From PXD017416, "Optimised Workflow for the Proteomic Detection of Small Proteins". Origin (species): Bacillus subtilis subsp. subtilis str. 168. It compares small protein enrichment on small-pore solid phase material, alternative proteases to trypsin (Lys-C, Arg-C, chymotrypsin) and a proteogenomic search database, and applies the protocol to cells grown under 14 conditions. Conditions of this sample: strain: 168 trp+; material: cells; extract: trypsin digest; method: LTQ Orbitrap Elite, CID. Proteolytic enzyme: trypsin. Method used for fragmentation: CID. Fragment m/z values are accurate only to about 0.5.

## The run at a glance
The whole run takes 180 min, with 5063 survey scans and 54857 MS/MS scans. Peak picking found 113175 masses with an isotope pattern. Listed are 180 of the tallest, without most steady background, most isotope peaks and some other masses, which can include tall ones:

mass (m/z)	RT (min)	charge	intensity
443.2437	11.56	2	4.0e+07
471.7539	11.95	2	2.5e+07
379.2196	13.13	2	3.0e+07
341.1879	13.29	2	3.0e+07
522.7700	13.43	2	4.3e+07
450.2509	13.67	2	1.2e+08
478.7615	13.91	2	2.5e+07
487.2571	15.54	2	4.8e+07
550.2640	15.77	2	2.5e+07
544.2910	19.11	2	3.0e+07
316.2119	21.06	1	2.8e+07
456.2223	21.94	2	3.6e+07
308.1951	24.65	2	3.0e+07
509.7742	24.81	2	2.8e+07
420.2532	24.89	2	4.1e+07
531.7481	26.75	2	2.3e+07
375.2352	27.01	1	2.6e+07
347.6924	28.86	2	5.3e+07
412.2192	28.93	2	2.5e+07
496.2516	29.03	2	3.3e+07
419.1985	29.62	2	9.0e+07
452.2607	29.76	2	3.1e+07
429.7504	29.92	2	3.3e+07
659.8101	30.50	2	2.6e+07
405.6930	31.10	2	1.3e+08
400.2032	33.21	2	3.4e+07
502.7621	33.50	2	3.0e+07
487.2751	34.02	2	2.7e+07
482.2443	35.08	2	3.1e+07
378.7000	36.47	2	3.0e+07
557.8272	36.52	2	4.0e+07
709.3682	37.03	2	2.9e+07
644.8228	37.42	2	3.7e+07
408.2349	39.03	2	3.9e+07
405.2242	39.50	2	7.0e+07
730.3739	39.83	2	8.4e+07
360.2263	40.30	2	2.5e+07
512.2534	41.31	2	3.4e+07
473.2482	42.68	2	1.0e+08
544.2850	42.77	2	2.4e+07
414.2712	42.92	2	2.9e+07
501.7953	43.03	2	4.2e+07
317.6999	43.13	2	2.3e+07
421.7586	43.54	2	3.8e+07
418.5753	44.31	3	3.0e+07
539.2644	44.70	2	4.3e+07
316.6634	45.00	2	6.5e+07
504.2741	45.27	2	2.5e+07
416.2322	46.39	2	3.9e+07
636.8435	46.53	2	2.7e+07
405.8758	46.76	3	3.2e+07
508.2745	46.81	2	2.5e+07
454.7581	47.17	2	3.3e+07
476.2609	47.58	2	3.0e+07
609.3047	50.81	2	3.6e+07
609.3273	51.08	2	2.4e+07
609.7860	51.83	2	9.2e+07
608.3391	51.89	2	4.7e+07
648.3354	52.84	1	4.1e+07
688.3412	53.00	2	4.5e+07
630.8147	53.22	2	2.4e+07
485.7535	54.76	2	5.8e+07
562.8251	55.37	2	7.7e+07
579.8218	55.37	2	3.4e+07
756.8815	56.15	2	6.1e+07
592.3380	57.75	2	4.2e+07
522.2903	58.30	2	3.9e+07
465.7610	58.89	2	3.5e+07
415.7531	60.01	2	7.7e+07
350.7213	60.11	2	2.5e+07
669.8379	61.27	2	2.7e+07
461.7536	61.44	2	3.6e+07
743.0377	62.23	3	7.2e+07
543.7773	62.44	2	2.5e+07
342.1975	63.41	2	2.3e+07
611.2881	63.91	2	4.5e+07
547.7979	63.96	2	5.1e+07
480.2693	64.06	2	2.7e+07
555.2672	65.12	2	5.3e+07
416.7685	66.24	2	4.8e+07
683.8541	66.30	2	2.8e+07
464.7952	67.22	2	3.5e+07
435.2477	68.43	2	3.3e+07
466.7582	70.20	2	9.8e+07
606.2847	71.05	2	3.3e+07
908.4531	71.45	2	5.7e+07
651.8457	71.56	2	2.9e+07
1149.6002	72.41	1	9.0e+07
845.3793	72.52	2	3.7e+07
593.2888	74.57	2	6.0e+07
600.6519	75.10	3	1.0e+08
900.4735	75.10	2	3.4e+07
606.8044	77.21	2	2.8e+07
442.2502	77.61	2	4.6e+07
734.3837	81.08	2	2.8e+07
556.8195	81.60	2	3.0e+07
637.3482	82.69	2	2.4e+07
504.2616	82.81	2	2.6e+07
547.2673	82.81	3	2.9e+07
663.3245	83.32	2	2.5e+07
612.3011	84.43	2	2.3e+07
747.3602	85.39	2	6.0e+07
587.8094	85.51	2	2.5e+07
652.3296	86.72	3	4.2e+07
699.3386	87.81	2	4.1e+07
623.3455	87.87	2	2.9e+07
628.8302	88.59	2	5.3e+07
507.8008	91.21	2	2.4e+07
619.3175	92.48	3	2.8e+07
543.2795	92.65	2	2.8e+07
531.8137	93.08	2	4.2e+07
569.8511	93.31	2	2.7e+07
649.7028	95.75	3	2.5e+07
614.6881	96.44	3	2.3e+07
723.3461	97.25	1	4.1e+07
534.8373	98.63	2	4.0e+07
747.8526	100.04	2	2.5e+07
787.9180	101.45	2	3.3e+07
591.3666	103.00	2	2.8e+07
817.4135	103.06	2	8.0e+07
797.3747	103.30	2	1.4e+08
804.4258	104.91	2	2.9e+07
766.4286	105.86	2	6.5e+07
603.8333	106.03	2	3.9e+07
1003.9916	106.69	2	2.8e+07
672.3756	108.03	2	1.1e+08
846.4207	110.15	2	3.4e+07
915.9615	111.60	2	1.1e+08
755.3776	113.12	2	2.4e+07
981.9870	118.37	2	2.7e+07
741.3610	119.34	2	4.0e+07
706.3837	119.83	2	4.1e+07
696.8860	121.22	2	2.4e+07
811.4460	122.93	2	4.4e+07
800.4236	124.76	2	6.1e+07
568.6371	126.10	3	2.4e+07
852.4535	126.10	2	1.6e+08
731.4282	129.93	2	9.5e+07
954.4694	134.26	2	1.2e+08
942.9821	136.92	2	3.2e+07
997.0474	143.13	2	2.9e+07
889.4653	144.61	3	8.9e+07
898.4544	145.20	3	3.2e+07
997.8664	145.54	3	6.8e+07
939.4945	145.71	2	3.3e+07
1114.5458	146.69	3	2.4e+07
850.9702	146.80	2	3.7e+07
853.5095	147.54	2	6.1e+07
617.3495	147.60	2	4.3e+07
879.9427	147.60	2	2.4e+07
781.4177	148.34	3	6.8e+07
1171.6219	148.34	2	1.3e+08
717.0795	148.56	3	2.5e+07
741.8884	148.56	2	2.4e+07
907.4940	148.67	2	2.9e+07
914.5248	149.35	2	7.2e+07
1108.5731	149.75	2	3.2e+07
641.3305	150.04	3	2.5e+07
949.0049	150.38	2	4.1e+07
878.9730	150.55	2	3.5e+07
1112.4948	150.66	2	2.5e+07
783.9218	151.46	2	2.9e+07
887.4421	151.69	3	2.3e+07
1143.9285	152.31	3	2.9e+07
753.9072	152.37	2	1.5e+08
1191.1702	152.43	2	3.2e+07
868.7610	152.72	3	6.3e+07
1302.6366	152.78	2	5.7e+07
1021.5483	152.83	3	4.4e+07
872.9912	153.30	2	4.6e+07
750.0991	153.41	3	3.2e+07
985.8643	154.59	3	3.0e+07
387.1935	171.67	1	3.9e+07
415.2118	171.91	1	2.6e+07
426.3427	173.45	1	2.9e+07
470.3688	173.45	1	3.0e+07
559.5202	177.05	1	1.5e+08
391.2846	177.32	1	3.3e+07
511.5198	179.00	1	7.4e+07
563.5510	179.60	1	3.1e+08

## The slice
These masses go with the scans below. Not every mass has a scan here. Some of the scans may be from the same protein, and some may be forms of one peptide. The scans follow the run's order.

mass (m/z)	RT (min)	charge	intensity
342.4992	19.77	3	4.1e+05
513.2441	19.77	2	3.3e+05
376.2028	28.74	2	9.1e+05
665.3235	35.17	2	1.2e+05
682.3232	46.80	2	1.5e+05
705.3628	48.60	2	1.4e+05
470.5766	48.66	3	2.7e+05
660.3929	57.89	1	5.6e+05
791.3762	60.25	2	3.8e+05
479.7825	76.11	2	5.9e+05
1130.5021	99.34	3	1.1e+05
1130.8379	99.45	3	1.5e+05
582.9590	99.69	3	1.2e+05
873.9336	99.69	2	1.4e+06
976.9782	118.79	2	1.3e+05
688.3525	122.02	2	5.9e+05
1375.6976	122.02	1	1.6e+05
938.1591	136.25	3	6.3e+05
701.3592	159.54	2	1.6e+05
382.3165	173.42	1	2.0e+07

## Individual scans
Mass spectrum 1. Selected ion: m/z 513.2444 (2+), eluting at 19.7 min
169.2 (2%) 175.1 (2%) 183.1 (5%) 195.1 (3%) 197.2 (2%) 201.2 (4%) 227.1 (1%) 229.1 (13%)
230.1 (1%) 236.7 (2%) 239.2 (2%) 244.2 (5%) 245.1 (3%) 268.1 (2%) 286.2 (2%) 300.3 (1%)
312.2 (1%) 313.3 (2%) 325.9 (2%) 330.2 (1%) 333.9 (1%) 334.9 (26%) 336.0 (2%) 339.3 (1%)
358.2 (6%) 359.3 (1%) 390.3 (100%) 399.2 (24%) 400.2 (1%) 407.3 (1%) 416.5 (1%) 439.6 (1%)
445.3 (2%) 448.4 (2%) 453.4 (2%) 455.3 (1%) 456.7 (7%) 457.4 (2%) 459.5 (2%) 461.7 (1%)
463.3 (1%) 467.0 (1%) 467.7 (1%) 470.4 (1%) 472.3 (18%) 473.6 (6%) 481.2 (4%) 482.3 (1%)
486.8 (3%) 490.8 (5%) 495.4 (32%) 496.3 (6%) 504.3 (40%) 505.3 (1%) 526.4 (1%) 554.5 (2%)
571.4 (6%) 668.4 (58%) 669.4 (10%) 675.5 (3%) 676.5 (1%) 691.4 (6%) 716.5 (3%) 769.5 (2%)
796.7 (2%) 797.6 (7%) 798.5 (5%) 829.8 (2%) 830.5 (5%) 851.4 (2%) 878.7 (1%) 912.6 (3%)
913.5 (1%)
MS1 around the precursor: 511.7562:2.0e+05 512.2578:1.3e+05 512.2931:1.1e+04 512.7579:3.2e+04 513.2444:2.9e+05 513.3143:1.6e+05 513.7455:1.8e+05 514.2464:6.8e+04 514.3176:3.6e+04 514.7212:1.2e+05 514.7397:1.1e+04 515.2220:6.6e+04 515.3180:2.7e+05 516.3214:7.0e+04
Interpretation: LDEPVHC(cam)R (99%)
Fragment matches: 472.3 [y3]; 571.4 [y4]; 286.2 [y4^2+]; 668.4 [y5]; 334.9 [y5^2+]; 399.2 [y6^2+]; 912.6 [y7]; 229.1 [b2]; 358.2 [b3]; 554.5 [b5]; 691.4 [b6]; 390.3 [y6-18^2+]; 201.2 [a2]; 504.3 [precursor-18^2+]; 359.3 [b3 isotope]; 669.4 [y5 isotope]; 913.5 [y7 isotope]

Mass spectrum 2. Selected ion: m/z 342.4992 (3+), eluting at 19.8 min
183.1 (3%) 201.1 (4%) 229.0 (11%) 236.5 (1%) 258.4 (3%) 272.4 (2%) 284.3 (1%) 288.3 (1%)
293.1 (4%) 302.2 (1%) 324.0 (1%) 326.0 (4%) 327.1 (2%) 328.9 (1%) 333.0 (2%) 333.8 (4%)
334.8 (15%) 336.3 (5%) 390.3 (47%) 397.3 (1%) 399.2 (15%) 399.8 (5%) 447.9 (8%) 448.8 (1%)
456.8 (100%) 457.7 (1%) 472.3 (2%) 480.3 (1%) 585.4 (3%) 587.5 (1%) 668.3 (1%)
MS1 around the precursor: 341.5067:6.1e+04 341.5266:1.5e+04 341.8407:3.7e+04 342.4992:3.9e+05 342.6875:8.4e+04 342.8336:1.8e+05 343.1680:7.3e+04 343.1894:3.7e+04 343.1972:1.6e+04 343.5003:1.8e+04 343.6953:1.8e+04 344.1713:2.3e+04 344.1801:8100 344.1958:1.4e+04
Same neutral mass as scan 1, in a different charge state and at about the same time. Shared peaks include scan 1's b2, y5^2+ and y6^2+.
Interpretation: LDEPVHC(cam)R (99%)
Fragment matches: 334.8 [y5^2+]; 399.2 [y6^2+]; 456.8 [y7^2+]; 229.0 [b2]; 390.3 [y6-18^2+]; 201.1 [a2]

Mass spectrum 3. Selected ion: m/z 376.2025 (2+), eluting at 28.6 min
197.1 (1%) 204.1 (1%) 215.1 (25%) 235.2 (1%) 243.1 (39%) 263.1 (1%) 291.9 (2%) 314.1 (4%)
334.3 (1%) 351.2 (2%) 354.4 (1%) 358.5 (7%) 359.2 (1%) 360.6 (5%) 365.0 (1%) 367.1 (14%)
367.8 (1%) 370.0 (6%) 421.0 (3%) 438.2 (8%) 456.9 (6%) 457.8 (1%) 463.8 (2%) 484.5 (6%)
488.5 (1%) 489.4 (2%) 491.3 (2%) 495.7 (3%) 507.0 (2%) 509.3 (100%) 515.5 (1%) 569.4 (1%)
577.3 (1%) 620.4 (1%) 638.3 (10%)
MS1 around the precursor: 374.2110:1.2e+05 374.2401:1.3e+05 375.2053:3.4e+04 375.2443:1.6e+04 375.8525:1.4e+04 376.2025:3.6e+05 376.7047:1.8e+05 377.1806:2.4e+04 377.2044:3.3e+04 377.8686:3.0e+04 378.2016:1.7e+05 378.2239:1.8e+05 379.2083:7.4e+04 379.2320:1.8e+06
Interpretation: unknown

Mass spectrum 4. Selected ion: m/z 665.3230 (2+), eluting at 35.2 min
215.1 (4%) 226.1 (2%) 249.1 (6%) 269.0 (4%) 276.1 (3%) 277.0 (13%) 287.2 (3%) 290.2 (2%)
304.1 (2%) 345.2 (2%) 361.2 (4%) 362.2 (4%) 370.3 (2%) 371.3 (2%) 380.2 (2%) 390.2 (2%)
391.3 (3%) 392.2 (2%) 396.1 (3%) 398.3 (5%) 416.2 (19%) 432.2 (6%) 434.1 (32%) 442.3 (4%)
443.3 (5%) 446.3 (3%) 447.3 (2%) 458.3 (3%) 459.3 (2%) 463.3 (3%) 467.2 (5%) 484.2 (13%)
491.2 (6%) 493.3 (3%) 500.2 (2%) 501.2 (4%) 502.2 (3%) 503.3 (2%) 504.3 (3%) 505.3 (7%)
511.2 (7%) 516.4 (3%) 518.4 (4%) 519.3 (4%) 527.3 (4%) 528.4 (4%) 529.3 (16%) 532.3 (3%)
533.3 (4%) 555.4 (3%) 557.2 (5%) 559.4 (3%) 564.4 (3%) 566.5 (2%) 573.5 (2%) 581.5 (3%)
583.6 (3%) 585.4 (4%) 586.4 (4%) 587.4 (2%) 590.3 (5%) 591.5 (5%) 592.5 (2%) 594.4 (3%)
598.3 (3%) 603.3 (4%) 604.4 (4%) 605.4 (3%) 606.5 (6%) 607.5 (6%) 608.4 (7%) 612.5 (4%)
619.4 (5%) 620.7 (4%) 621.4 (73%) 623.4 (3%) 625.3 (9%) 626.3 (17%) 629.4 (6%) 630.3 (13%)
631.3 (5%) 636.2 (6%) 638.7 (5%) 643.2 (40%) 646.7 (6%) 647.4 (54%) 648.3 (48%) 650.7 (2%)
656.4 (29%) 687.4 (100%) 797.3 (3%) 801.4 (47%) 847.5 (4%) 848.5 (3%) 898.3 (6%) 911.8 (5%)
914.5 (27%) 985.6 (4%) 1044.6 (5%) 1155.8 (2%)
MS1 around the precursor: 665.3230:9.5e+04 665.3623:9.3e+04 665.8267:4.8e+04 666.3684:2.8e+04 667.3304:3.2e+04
Interpretation: AADSALNPGTAADR (99%)
Fragment matches: 290.2 [y2]; 361.2 [y3]; 432.2 [y4]; 533.3 [y5]; 590.3 [y6]; 687.4 [y7]; 801.4 [y8]; 914.5 [y9]; 985.6 [y10]; 345.2 [b4]; 416.2 [b5]; 529.3 [b6]; 643.2 [b7]; 797.3 [b9]; 484.2 [y10-18^2+]; 398.3 [b5-18]; 511.2 [b6-18]; 625.3 [b7-18]; 626.3 [b7-17]; 656.4 [precursor-18^2+]

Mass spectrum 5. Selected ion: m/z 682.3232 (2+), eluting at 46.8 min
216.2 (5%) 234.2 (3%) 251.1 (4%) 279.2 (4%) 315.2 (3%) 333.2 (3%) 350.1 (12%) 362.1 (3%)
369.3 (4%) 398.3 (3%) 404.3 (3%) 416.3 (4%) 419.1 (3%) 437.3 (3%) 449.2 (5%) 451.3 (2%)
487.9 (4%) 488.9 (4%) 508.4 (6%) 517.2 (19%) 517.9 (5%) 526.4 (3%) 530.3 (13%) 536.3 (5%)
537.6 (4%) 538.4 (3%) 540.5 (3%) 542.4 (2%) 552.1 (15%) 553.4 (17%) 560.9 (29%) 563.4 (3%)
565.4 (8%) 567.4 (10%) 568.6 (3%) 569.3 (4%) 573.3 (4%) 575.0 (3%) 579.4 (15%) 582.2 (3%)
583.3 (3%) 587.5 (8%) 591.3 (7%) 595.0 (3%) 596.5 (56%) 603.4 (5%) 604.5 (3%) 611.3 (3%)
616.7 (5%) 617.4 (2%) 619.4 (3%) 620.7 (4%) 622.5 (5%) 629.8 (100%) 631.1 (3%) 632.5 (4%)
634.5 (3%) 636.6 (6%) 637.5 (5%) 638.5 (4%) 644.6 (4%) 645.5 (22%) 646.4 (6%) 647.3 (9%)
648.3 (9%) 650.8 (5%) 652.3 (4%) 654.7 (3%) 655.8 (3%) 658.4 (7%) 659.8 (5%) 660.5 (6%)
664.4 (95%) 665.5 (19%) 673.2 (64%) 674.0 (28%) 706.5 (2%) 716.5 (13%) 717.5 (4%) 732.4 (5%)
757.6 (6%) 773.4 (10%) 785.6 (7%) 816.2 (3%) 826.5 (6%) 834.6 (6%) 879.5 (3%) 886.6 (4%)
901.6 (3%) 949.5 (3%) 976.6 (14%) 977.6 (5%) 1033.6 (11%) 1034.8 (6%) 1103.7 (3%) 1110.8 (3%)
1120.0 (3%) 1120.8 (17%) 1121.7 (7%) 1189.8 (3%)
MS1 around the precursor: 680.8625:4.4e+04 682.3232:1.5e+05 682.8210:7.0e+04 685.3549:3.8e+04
Interpretation: (cam)-DASGPYHYQLR (60%); alternatively D(cam)ASGPYHYQLR (30%)
The peaks do not settle the modification site.
Fragment matches for the first candidate: 416.3 [y3]; 579.4 [y4]; 716.5 [y5]; 879.5 [y6]; 976.6 [y7]; 1033.6 [y8]; 517.2 [y8^2+]; 1120.8 [y9]; 560.9 [y9^2+]; 596.5 [y10^2+]; 785.6 [b7]; 552.1 [y9-18^2+]; 587.5 [y10-18^2+]; 216.2 [a2]; 673.2 [precursor-18^2+]; 717.5 [y5 isotope]; 977.6 [y7 isotope]; 1121.7 [y9 isotope]

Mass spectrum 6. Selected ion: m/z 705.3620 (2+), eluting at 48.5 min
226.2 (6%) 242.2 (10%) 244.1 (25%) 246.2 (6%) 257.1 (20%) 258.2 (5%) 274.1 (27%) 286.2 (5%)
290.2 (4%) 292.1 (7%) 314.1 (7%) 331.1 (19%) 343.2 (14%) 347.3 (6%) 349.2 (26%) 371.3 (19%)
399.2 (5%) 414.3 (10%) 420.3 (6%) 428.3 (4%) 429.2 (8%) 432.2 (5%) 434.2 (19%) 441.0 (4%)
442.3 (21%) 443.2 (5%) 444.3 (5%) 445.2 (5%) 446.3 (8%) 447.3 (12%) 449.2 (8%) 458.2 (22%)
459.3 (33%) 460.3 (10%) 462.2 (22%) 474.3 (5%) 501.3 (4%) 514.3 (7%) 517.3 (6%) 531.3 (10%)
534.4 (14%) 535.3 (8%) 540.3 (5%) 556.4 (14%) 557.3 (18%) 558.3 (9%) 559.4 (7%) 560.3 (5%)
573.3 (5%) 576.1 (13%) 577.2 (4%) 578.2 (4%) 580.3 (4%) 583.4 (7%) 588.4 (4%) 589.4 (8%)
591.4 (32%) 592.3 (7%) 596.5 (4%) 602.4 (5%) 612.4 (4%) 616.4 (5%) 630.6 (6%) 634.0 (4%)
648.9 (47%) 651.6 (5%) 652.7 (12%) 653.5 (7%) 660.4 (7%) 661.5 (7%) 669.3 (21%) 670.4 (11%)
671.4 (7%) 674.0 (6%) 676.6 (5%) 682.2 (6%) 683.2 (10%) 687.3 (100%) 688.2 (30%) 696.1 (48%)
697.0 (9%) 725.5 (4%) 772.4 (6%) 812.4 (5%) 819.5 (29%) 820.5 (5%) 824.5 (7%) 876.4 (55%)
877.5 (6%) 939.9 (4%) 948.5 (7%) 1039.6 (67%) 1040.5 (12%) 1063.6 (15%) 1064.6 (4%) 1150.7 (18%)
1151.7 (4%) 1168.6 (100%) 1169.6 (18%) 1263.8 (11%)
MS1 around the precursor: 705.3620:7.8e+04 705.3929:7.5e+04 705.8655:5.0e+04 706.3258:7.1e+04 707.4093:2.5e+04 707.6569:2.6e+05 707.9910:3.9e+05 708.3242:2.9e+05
Interpretation: LKEYGLDEDTVK (99%)
Fragment matches: 246.2 [y2]; 347.3 [y3]; 462.2 [y4]; 876.4 [y8]; 1039.6 [y9]; 1168.6 [y10]; 648.9 [y11^2+]; 242.2 [b2]; 371.3 [b3]; 534.4 [b4]; 948.5 [b8]; 1063.6 [b9]; 1263.8 [b11]; 444.3 [y4-18]; 1150.7 [y10-18]; 517.3 [b4-17]; 343.2 [a3]; 591.4 [y5 or b5]; 819.5 [y7 or b7]; 696.1 [precursor-18^2+]; 877.5 [y8 isotope]; 1040.5 [y9 isotope]; 1064.6 [b9 isotope]; 1151.7 [y10-18 isotope]; 1169.6 [y10 isotope]

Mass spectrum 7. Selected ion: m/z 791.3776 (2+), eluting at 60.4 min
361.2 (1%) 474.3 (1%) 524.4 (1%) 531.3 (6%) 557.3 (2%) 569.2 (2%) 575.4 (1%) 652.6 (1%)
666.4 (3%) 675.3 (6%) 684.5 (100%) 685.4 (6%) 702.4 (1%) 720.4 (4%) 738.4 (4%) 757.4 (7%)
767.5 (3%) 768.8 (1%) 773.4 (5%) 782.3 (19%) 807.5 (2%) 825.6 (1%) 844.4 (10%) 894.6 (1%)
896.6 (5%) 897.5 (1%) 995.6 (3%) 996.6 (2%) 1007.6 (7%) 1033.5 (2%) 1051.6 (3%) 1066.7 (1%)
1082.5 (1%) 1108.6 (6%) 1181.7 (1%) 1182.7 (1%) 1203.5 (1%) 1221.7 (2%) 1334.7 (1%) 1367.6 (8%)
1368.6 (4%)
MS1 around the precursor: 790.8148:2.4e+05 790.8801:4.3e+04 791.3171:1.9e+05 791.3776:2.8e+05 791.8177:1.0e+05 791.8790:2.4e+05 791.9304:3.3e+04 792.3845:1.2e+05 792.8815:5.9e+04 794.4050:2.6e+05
Interpretation: TMQLTYSPEPGETK (50%); alternatively TMQITYSPEPGETK (50%)
The I/L forms fit the peaks equally well.
Fragment matches for the first candidate: 531.3 [y5]; 757.4 [y7]; 844.4 [y8]; 1007.6 [y9]; 1108.6 [y10]; 675.3 [y12^2+]; 575.4 [b5]; 738.4 [b6]; 1051.6 [b9]; 1334.7 [b12]; 666.4 [y12-18^2+]; 720.4 [b6-18]; 1033.5 [b9-18]; 782.3 [precursor-18^2+]

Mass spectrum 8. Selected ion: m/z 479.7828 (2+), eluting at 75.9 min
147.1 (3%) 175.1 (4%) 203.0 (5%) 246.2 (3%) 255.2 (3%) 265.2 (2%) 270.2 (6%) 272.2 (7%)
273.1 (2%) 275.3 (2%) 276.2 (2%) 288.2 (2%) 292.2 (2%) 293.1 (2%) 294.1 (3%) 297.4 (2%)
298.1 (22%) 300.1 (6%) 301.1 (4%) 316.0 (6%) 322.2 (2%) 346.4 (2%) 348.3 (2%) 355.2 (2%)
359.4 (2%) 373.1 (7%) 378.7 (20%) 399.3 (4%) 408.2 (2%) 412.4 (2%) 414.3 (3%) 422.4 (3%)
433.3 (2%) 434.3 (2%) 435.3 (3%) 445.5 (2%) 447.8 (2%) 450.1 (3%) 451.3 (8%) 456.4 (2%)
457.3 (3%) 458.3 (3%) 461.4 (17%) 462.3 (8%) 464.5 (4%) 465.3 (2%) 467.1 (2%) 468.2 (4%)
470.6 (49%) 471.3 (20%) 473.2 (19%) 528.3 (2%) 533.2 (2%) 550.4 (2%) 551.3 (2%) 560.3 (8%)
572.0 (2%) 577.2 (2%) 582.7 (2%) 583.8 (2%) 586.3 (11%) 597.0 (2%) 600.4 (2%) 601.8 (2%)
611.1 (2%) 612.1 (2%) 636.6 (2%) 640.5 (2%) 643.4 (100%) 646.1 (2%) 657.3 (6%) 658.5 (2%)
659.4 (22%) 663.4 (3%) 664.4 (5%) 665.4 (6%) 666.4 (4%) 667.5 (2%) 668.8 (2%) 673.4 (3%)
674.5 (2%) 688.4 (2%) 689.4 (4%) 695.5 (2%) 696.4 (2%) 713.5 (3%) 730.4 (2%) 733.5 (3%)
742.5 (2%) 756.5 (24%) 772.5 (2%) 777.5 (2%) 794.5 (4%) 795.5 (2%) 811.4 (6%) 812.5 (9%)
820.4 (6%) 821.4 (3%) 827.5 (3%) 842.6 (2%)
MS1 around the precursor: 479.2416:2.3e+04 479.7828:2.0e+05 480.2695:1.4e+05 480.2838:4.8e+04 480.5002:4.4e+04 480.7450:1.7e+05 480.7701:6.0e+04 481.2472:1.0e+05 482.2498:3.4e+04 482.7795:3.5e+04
Interpretation: DSIGINIVK (99%)
Fragment matches: 147.1 [y1]; 246.2 [y2]; 473.2 [y4]; 586.3 [y5]; 643.4 [y6]; 756.5 [y7]; 378.7 [y7^2+]; 203.0 [b2]; 316.0 [b3]; 373.1 [b4]; 713.5 [b7]; 812.5 [b8]; 298.1 [b3-18]; 355.2 [b4-18]; 468.2 [b5-18]; 794.5 [b8-18]; 175.1 [a2]; 470.6 [precursor-18^2+]; 795.5 [b8-18 isotope]

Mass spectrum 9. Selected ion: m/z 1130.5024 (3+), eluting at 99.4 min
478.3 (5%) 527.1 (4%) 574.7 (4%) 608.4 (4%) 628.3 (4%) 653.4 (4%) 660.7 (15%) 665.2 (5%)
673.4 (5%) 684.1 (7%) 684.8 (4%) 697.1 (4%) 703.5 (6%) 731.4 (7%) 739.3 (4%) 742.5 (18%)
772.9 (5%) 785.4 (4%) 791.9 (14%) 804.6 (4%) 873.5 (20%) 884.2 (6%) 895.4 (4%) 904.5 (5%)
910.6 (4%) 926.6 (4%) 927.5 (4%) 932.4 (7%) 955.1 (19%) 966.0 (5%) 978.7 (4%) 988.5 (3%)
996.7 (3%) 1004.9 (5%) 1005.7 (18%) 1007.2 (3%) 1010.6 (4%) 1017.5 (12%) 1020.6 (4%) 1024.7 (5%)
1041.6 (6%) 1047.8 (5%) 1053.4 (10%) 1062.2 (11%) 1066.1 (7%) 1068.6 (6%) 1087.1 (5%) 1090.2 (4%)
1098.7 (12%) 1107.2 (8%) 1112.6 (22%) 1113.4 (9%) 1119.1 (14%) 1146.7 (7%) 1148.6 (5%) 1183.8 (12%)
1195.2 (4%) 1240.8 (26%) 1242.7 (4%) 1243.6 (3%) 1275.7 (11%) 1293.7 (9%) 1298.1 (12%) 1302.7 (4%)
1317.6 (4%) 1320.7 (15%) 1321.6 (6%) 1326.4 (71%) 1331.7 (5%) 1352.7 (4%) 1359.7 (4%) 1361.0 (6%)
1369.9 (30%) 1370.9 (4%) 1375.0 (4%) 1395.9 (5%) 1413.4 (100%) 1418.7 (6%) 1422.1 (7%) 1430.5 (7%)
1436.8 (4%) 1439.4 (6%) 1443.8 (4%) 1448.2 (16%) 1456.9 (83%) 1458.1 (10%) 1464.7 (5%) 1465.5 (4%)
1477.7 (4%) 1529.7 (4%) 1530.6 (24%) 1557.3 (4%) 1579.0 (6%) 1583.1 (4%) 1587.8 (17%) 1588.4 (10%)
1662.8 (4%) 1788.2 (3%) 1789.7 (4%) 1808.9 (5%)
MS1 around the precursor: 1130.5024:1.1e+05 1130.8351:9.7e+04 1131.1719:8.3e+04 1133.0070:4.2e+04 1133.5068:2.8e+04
Interpretation: SQDFSSSGNNNELTYYVYGDSENDIKDTVK (99%)
Fragment matches: 703.5 [y6]; 932.4 [y8]; 1148.6 [y10]; 1320.7 [y12]; 742.5 [y13^2+]; 791.9 [y14^2+]; 873.5 [y15^2+]; 955.1 [y16^2+]; 1005.7 [y17^2+]; 1062.2 [y18^2+]; 1183.8 [y20^2+]; 1240.8 [y21^2+]; 1298.1 [y22^2+]; 1326.4 [y23^2+]; 1369.9 [y24^2+]; 1413.4 [y25^2+]; 1456.9 [y26^2+]; 1530.6 [y27^2+]; 1587.8 [y28^2+]; 478.3 [b4]; 739.3 [b7]; 904.5 [b16^2+]; 1112.6 [b20-18^2+]; 1321.6 [y12 isotope]

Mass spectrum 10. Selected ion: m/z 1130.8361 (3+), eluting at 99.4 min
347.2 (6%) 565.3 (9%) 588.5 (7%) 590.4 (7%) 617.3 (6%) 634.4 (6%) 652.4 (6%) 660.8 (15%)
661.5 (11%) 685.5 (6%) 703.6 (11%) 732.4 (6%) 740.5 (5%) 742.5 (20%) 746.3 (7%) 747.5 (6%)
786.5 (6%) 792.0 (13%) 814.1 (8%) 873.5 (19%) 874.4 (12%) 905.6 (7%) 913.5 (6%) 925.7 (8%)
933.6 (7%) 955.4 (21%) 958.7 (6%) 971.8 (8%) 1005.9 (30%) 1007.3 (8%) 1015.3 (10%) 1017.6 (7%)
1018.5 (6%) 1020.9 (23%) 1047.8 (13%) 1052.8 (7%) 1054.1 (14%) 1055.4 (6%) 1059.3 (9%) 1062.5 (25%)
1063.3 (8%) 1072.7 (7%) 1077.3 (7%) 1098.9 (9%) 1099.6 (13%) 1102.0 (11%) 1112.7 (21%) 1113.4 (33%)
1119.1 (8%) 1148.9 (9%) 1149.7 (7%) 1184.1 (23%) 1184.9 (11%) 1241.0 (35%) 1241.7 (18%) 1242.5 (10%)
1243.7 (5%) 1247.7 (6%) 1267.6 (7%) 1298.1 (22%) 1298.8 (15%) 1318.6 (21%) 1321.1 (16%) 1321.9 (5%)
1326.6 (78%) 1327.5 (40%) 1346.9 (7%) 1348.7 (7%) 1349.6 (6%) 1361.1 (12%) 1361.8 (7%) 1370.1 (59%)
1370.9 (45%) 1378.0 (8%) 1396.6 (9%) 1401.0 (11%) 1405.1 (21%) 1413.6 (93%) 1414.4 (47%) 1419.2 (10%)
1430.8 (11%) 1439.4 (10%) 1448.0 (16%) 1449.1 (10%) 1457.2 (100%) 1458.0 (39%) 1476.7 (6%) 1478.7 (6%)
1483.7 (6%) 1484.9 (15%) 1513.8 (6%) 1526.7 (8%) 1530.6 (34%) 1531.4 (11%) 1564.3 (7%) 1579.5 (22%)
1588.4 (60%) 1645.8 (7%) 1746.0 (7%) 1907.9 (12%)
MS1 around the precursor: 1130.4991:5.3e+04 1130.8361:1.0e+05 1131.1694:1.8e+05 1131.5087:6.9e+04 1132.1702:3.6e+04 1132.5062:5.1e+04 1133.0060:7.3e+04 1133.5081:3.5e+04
Interpretation: SQDFSSSGNNNELTYYVYGDSEN(deam)DIKDTVK (25%); alternatively SQDFSSSGNNN(deam)ELTYYVYGDSENDIKDTVK (5%)
The peaks do not settle the modification site.
Fragment matches for the first candidate: 347.2 [y3]; 590.4 [y5]; 703.6 [y6]; 933.6 [y8]; 661.5 [y12^2+]; 1484.9 [y13]; 955.4 [y16^2+]; 1005.9 [y17^2+]; 1184.1 [y20^2+]; 1241.0 [y21^2+]; 1298.1 [y22^2+]; 1326.6 [y23^2+]; 1370.1 [y24^2+]; 1413.6 [y25^2+]; 1457.2 [y26^2+]; 971.8 [y26^3+]; 1530.6 [y27^2+]; 1020.9 [y27^3+]; 1588.4 [y28^2+]; 1059.3 [y28^3+]; 1102.0 [y29^3+]; 565.3 [b5]; 652.4 [b6]; 1267.6 [b12]; 1401.0 [b25^2+]; 685.5 [y6-18]; 1247.7 [y11-17]; 1361.1 [y24-18^2+]; 1007.3 [b10-17]; 814.1 [b15-18^2+]; 1112.7 [b20-18^2+]; 1513.8 [b27-18^2+]; 1564.3 [b28-18^2+]; 1062.5 [y9 or y18^2+]

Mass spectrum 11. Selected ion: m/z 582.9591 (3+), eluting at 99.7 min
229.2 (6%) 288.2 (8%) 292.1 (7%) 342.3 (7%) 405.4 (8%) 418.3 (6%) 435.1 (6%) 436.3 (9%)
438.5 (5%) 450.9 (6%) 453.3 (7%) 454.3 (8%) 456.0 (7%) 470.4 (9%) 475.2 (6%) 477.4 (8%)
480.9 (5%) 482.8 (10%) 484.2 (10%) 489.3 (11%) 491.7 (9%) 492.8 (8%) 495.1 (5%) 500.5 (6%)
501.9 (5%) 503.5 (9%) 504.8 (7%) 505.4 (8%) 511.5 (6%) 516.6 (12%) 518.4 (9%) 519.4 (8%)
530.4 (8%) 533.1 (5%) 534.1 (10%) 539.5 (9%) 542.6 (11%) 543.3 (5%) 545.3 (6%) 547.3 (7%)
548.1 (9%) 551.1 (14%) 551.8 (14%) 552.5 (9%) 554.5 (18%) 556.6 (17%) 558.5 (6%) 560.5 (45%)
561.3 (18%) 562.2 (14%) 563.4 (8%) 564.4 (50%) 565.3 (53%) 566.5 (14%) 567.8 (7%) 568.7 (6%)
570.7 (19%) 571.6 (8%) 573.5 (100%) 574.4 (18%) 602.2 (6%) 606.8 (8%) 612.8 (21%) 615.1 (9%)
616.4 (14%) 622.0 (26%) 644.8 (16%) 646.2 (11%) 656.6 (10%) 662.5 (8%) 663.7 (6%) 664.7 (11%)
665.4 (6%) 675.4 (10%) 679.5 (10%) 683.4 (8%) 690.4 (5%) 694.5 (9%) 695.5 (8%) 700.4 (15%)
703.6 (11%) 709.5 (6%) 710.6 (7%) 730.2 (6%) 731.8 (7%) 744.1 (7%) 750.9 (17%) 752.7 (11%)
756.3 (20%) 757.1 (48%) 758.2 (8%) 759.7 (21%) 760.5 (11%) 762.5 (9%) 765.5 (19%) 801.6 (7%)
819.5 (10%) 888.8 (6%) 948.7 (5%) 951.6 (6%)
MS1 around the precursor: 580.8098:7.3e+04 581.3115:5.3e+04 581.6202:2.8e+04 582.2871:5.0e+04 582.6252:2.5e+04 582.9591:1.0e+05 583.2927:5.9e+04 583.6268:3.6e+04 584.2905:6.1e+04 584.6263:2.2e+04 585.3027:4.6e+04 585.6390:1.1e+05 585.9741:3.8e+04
Interpretation: LDIYPYYGSDASAAIK (99%)
Fragment matches: 489.3 [y5]; 560.5 [y6]; 675.4 [y7]; 762.5 [y8]; 819.5 [y9]; 491.7 [y10^2+]; 573.5 [y11^2+]; 622.0 [y12^2+]; 703.6 [y13^2+]; 229.2 [b2]; 342.3 [b3]; 602.2 [b5]; 765.5 [b6]; 564.4 [y11-18^2+]; 561.3 [y6 isotope]

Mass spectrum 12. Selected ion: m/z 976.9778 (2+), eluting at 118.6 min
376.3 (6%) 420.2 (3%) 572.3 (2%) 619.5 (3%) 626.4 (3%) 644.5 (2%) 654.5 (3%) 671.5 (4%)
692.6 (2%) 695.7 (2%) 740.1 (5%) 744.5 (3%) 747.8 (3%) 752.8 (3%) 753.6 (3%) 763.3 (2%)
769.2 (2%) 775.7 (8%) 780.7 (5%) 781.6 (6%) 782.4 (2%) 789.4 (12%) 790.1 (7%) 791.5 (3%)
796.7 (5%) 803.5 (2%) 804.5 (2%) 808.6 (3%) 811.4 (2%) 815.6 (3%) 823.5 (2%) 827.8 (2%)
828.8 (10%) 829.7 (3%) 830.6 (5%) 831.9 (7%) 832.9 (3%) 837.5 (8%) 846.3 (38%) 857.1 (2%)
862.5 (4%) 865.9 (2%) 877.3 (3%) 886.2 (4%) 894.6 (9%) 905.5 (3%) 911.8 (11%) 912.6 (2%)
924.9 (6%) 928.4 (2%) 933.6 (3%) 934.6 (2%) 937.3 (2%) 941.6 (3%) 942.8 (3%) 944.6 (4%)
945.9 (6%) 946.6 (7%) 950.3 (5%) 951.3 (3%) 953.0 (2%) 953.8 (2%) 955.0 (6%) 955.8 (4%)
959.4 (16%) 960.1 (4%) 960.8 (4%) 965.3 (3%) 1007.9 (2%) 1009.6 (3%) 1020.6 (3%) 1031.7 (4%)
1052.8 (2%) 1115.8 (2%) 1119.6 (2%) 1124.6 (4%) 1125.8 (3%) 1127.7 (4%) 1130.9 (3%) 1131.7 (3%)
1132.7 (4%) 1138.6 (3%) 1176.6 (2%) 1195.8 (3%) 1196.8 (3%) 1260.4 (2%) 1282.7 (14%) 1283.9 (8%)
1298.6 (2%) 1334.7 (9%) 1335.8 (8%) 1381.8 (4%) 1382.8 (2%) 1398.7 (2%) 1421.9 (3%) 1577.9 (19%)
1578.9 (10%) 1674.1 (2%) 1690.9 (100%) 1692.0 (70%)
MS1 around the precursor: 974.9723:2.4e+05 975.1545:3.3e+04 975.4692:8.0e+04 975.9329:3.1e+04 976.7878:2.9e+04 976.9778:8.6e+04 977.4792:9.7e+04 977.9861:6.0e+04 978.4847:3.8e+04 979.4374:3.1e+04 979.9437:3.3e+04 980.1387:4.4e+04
Interpretation: AEWNAVSADGHPVSGVIPF (99%)
Fragment matches: 376.3 [y3]; 619.5 [y6]; 815.6 [y8]; 1009.6 [y10]; 1124.6 [y11]; 1195.8 [y12]; 1282.7 [y13]; 1381.8 [y14]; 572.3 [b5]; 671.5 [b6]; 944.6 [b9]; 1138.6 [b11]; 1334.7 [b13]; 1577.9 [b16]; 789.4 [b16^2+]; 1690.9 [b17]; 846.3 [b17^2+]; 894.6 [b18^2+]; 654.5 [b6-17]; 811.4 [b8-18]; 1125.8 [y11 isotope]; 1283.9 [y13 isotope]; 1335.8 [b13 isotope]; 1382.8 [y14 isotope]; 1578.9 [b16 isotope]; 1692.0 [b17 isotope]

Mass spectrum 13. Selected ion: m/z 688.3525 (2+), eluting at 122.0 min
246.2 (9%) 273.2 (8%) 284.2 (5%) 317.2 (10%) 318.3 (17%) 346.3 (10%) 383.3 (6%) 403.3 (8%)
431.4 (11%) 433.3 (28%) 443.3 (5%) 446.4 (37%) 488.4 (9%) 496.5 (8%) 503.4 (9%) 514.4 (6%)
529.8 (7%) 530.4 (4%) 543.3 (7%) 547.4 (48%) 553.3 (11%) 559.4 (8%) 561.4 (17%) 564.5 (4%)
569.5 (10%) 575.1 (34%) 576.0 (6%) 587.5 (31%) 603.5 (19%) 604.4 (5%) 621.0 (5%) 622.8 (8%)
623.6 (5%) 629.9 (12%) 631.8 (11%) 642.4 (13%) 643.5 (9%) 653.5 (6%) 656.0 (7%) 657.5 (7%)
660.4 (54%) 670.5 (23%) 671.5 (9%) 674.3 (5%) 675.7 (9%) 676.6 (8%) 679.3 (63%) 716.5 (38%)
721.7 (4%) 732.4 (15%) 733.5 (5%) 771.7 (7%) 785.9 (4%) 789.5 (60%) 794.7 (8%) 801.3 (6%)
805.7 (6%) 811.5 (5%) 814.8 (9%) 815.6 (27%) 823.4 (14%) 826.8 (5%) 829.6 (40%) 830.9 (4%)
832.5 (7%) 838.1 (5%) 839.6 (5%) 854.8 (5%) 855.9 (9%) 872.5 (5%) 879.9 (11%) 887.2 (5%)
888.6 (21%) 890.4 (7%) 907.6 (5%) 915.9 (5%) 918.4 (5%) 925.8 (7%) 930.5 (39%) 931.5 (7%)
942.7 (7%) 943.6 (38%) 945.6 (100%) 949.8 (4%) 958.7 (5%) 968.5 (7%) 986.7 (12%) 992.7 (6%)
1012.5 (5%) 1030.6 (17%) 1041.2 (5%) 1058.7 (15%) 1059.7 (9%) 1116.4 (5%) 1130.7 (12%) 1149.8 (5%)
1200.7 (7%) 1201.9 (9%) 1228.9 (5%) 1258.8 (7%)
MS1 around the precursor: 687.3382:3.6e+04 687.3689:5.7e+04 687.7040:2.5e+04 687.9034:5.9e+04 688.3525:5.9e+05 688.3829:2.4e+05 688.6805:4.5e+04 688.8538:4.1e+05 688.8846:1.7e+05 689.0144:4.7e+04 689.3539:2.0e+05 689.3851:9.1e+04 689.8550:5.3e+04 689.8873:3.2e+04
Interpretation: LLYYYVQSPMV (99%)
Fragment matches: 346.3 [y3]; 433.3 [y4]; 561.4 [y5]; 660.4 [y6]; 823.4 [y7]; 986.7 [y8]; 553.3 [b4]; 716.5 [b5]; 815.6 [b6]; 943.6 [b7]; 1030.6 [b8]; 1258.8 [b10]; 543.3 [y5-18]; 968.5 [y8-18]; 1012.5 [b8-18]; 679.3 [precursor-18^2+]

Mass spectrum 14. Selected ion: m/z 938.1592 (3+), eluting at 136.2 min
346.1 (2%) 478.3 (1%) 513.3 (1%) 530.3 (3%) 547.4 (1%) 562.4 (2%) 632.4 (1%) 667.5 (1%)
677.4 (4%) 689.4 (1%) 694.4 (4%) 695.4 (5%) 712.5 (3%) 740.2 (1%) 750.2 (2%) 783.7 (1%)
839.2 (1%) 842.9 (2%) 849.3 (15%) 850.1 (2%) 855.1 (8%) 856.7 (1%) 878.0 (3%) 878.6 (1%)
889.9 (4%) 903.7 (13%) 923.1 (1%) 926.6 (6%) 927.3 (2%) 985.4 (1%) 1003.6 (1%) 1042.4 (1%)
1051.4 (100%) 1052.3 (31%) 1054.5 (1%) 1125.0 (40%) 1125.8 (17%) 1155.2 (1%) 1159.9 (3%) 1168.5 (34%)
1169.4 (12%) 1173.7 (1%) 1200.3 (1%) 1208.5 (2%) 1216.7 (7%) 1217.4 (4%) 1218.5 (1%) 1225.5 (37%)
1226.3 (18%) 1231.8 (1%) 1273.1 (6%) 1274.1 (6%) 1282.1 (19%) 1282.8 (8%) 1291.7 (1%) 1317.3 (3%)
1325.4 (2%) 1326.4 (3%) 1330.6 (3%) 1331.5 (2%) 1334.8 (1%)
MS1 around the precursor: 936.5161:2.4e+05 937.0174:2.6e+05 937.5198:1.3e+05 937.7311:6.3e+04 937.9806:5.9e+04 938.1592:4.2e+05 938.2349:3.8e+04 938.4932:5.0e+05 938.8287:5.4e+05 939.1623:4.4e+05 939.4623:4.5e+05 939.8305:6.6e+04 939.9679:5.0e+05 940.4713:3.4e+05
Interpretation: YSLNSFPILTLSVSSDKDNLQELTK (99%)
Fragment matches: 1051.4 [y19^2+]; 1125.0 [y20^2+]; 1168.5 [y21^2+]; 1225.5 [y22^2+]; 1282.1 [y23^2+]; 712.5 [b6]; 927.3 [b17^2+]; 346.1 [b3-18]; 694.4 [b6-18]; 849.3 [y23-17^3+ or y23-18^3+]

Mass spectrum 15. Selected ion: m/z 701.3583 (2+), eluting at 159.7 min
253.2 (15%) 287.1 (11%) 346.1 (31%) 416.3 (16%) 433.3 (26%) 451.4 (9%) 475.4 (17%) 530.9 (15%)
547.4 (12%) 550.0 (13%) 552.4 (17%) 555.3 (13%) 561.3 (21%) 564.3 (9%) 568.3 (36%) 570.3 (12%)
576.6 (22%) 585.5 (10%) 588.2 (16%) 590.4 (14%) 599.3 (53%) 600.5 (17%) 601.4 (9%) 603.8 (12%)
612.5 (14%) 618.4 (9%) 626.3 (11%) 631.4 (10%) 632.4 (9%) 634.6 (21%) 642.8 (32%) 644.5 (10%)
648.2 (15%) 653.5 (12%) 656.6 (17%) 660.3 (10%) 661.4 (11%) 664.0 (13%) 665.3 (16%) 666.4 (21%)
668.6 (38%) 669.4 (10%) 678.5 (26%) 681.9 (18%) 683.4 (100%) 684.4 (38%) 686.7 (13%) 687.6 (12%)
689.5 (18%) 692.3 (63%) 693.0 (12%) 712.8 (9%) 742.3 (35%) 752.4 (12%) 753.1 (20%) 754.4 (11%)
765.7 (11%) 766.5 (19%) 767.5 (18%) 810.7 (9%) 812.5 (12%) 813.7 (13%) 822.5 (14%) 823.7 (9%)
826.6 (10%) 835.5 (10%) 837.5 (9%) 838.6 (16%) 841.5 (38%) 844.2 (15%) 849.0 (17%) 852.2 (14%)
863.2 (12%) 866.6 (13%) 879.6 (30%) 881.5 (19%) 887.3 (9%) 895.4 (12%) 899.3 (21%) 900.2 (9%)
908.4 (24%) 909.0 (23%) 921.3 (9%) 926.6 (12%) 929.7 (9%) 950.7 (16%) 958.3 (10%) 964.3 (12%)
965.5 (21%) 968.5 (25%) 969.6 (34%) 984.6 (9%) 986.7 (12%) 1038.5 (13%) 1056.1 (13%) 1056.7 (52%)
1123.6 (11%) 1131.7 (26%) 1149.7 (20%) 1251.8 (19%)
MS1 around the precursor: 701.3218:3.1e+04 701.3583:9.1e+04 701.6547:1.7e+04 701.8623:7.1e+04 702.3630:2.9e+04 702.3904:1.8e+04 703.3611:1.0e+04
Relative to scan 13, this peptide measures about 26.01 Da heavier. Shared peaks include scan 13's y3, y4 and y6. Shifted by that mass: scan 13's b5 to 742.3, b6 to 841.5, b7 to 969.6.
Interpretation: (+26)-LLYYYVQSPMV (90%)
Fragment matches: 346.1 [y3]; 433.3 [y4]; 660.3 [y6]; 253.2 [b2]; 416.3 [b3]; 742.3 [b5]; 841.5 [b6]; 969.6 [b7]; 968.5 [y8-18]; 1038.5 [b8-18]; 561.3 [y5 or b4-18]; 692.3 [precursor-18^2+]

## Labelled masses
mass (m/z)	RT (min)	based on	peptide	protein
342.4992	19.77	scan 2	LDEPVHC(cam)R	yhfE
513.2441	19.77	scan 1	LDEPVHC(cam)R	yhfE
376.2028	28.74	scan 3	unassigned	-
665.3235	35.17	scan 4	AADSALNPGTAADR	cutJ
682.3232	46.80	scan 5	(cam)-DASGPYHYQLR (site uncertain)	yhfE
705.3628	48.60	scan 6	LKEYGLDEDTVK	swrC
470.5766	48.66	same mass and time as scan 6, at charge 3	LKEYGLDEDTVK	swrC
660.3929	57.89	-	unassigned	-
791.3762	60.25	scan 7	TMQLTYSPEPGETK (I or L uncertain)	swrC
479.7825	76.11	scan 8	DSIGINIVK	swrC
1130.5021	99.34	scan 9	SQDFSSSGNNNELTYYVYGDSENDIKDTVK	swrC
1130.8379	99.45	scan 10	SQDFSSSGNNNELTYYVYGDSEN(deam)DIKDTVK (only a guess)	swrC, if the peptide is right
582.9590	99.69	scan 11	LDIYPYYGSDASAAIK	yhfE
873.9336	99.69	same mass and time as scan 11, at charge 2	LDIYPYYGSDASAAIK	yhfE
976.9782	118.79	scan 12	AEWNAVSADGHPVSGVIPF	cutJ
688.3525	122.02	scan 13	LLYYYVQSPMV	yhfE
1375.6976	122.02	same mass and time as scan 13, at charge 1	LLYYYVQSPMV	yhfE
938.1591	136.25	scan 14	YSLNSFPILTLSVSSDKDNLQELTK	swrC
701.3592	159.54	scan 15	(+26)-LLYYYVQSPMV	yhfE
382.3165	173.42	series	likely a PEG-type polymer or detergent, in a series with steps of C2H4O	-

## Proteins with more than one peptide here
- Scans 1, 2, 5, 11, 13 and 15: 4 peptides of Putative aminopeptidase YhfE (yhfE, O07603). These scans cover residues 144-151, 261-271, 287-302 and 336-346 of its 346 residues.
- Scans 4 and 12: 2 peptides of Copper transport protein CutJ (cutJ, C0SP95). These scans cover residues 100-118 and 132-145 of its 541 residues.
- Scans 6, 7, 8, 9 and 14: 5 peptides of Swarming motility protein SwrC (swrC, O31501). These scans cover residues 130-154, 192-203, 312-320, 592-605 and 681-710 of its 1052 residues. Scan 10 may belong here too.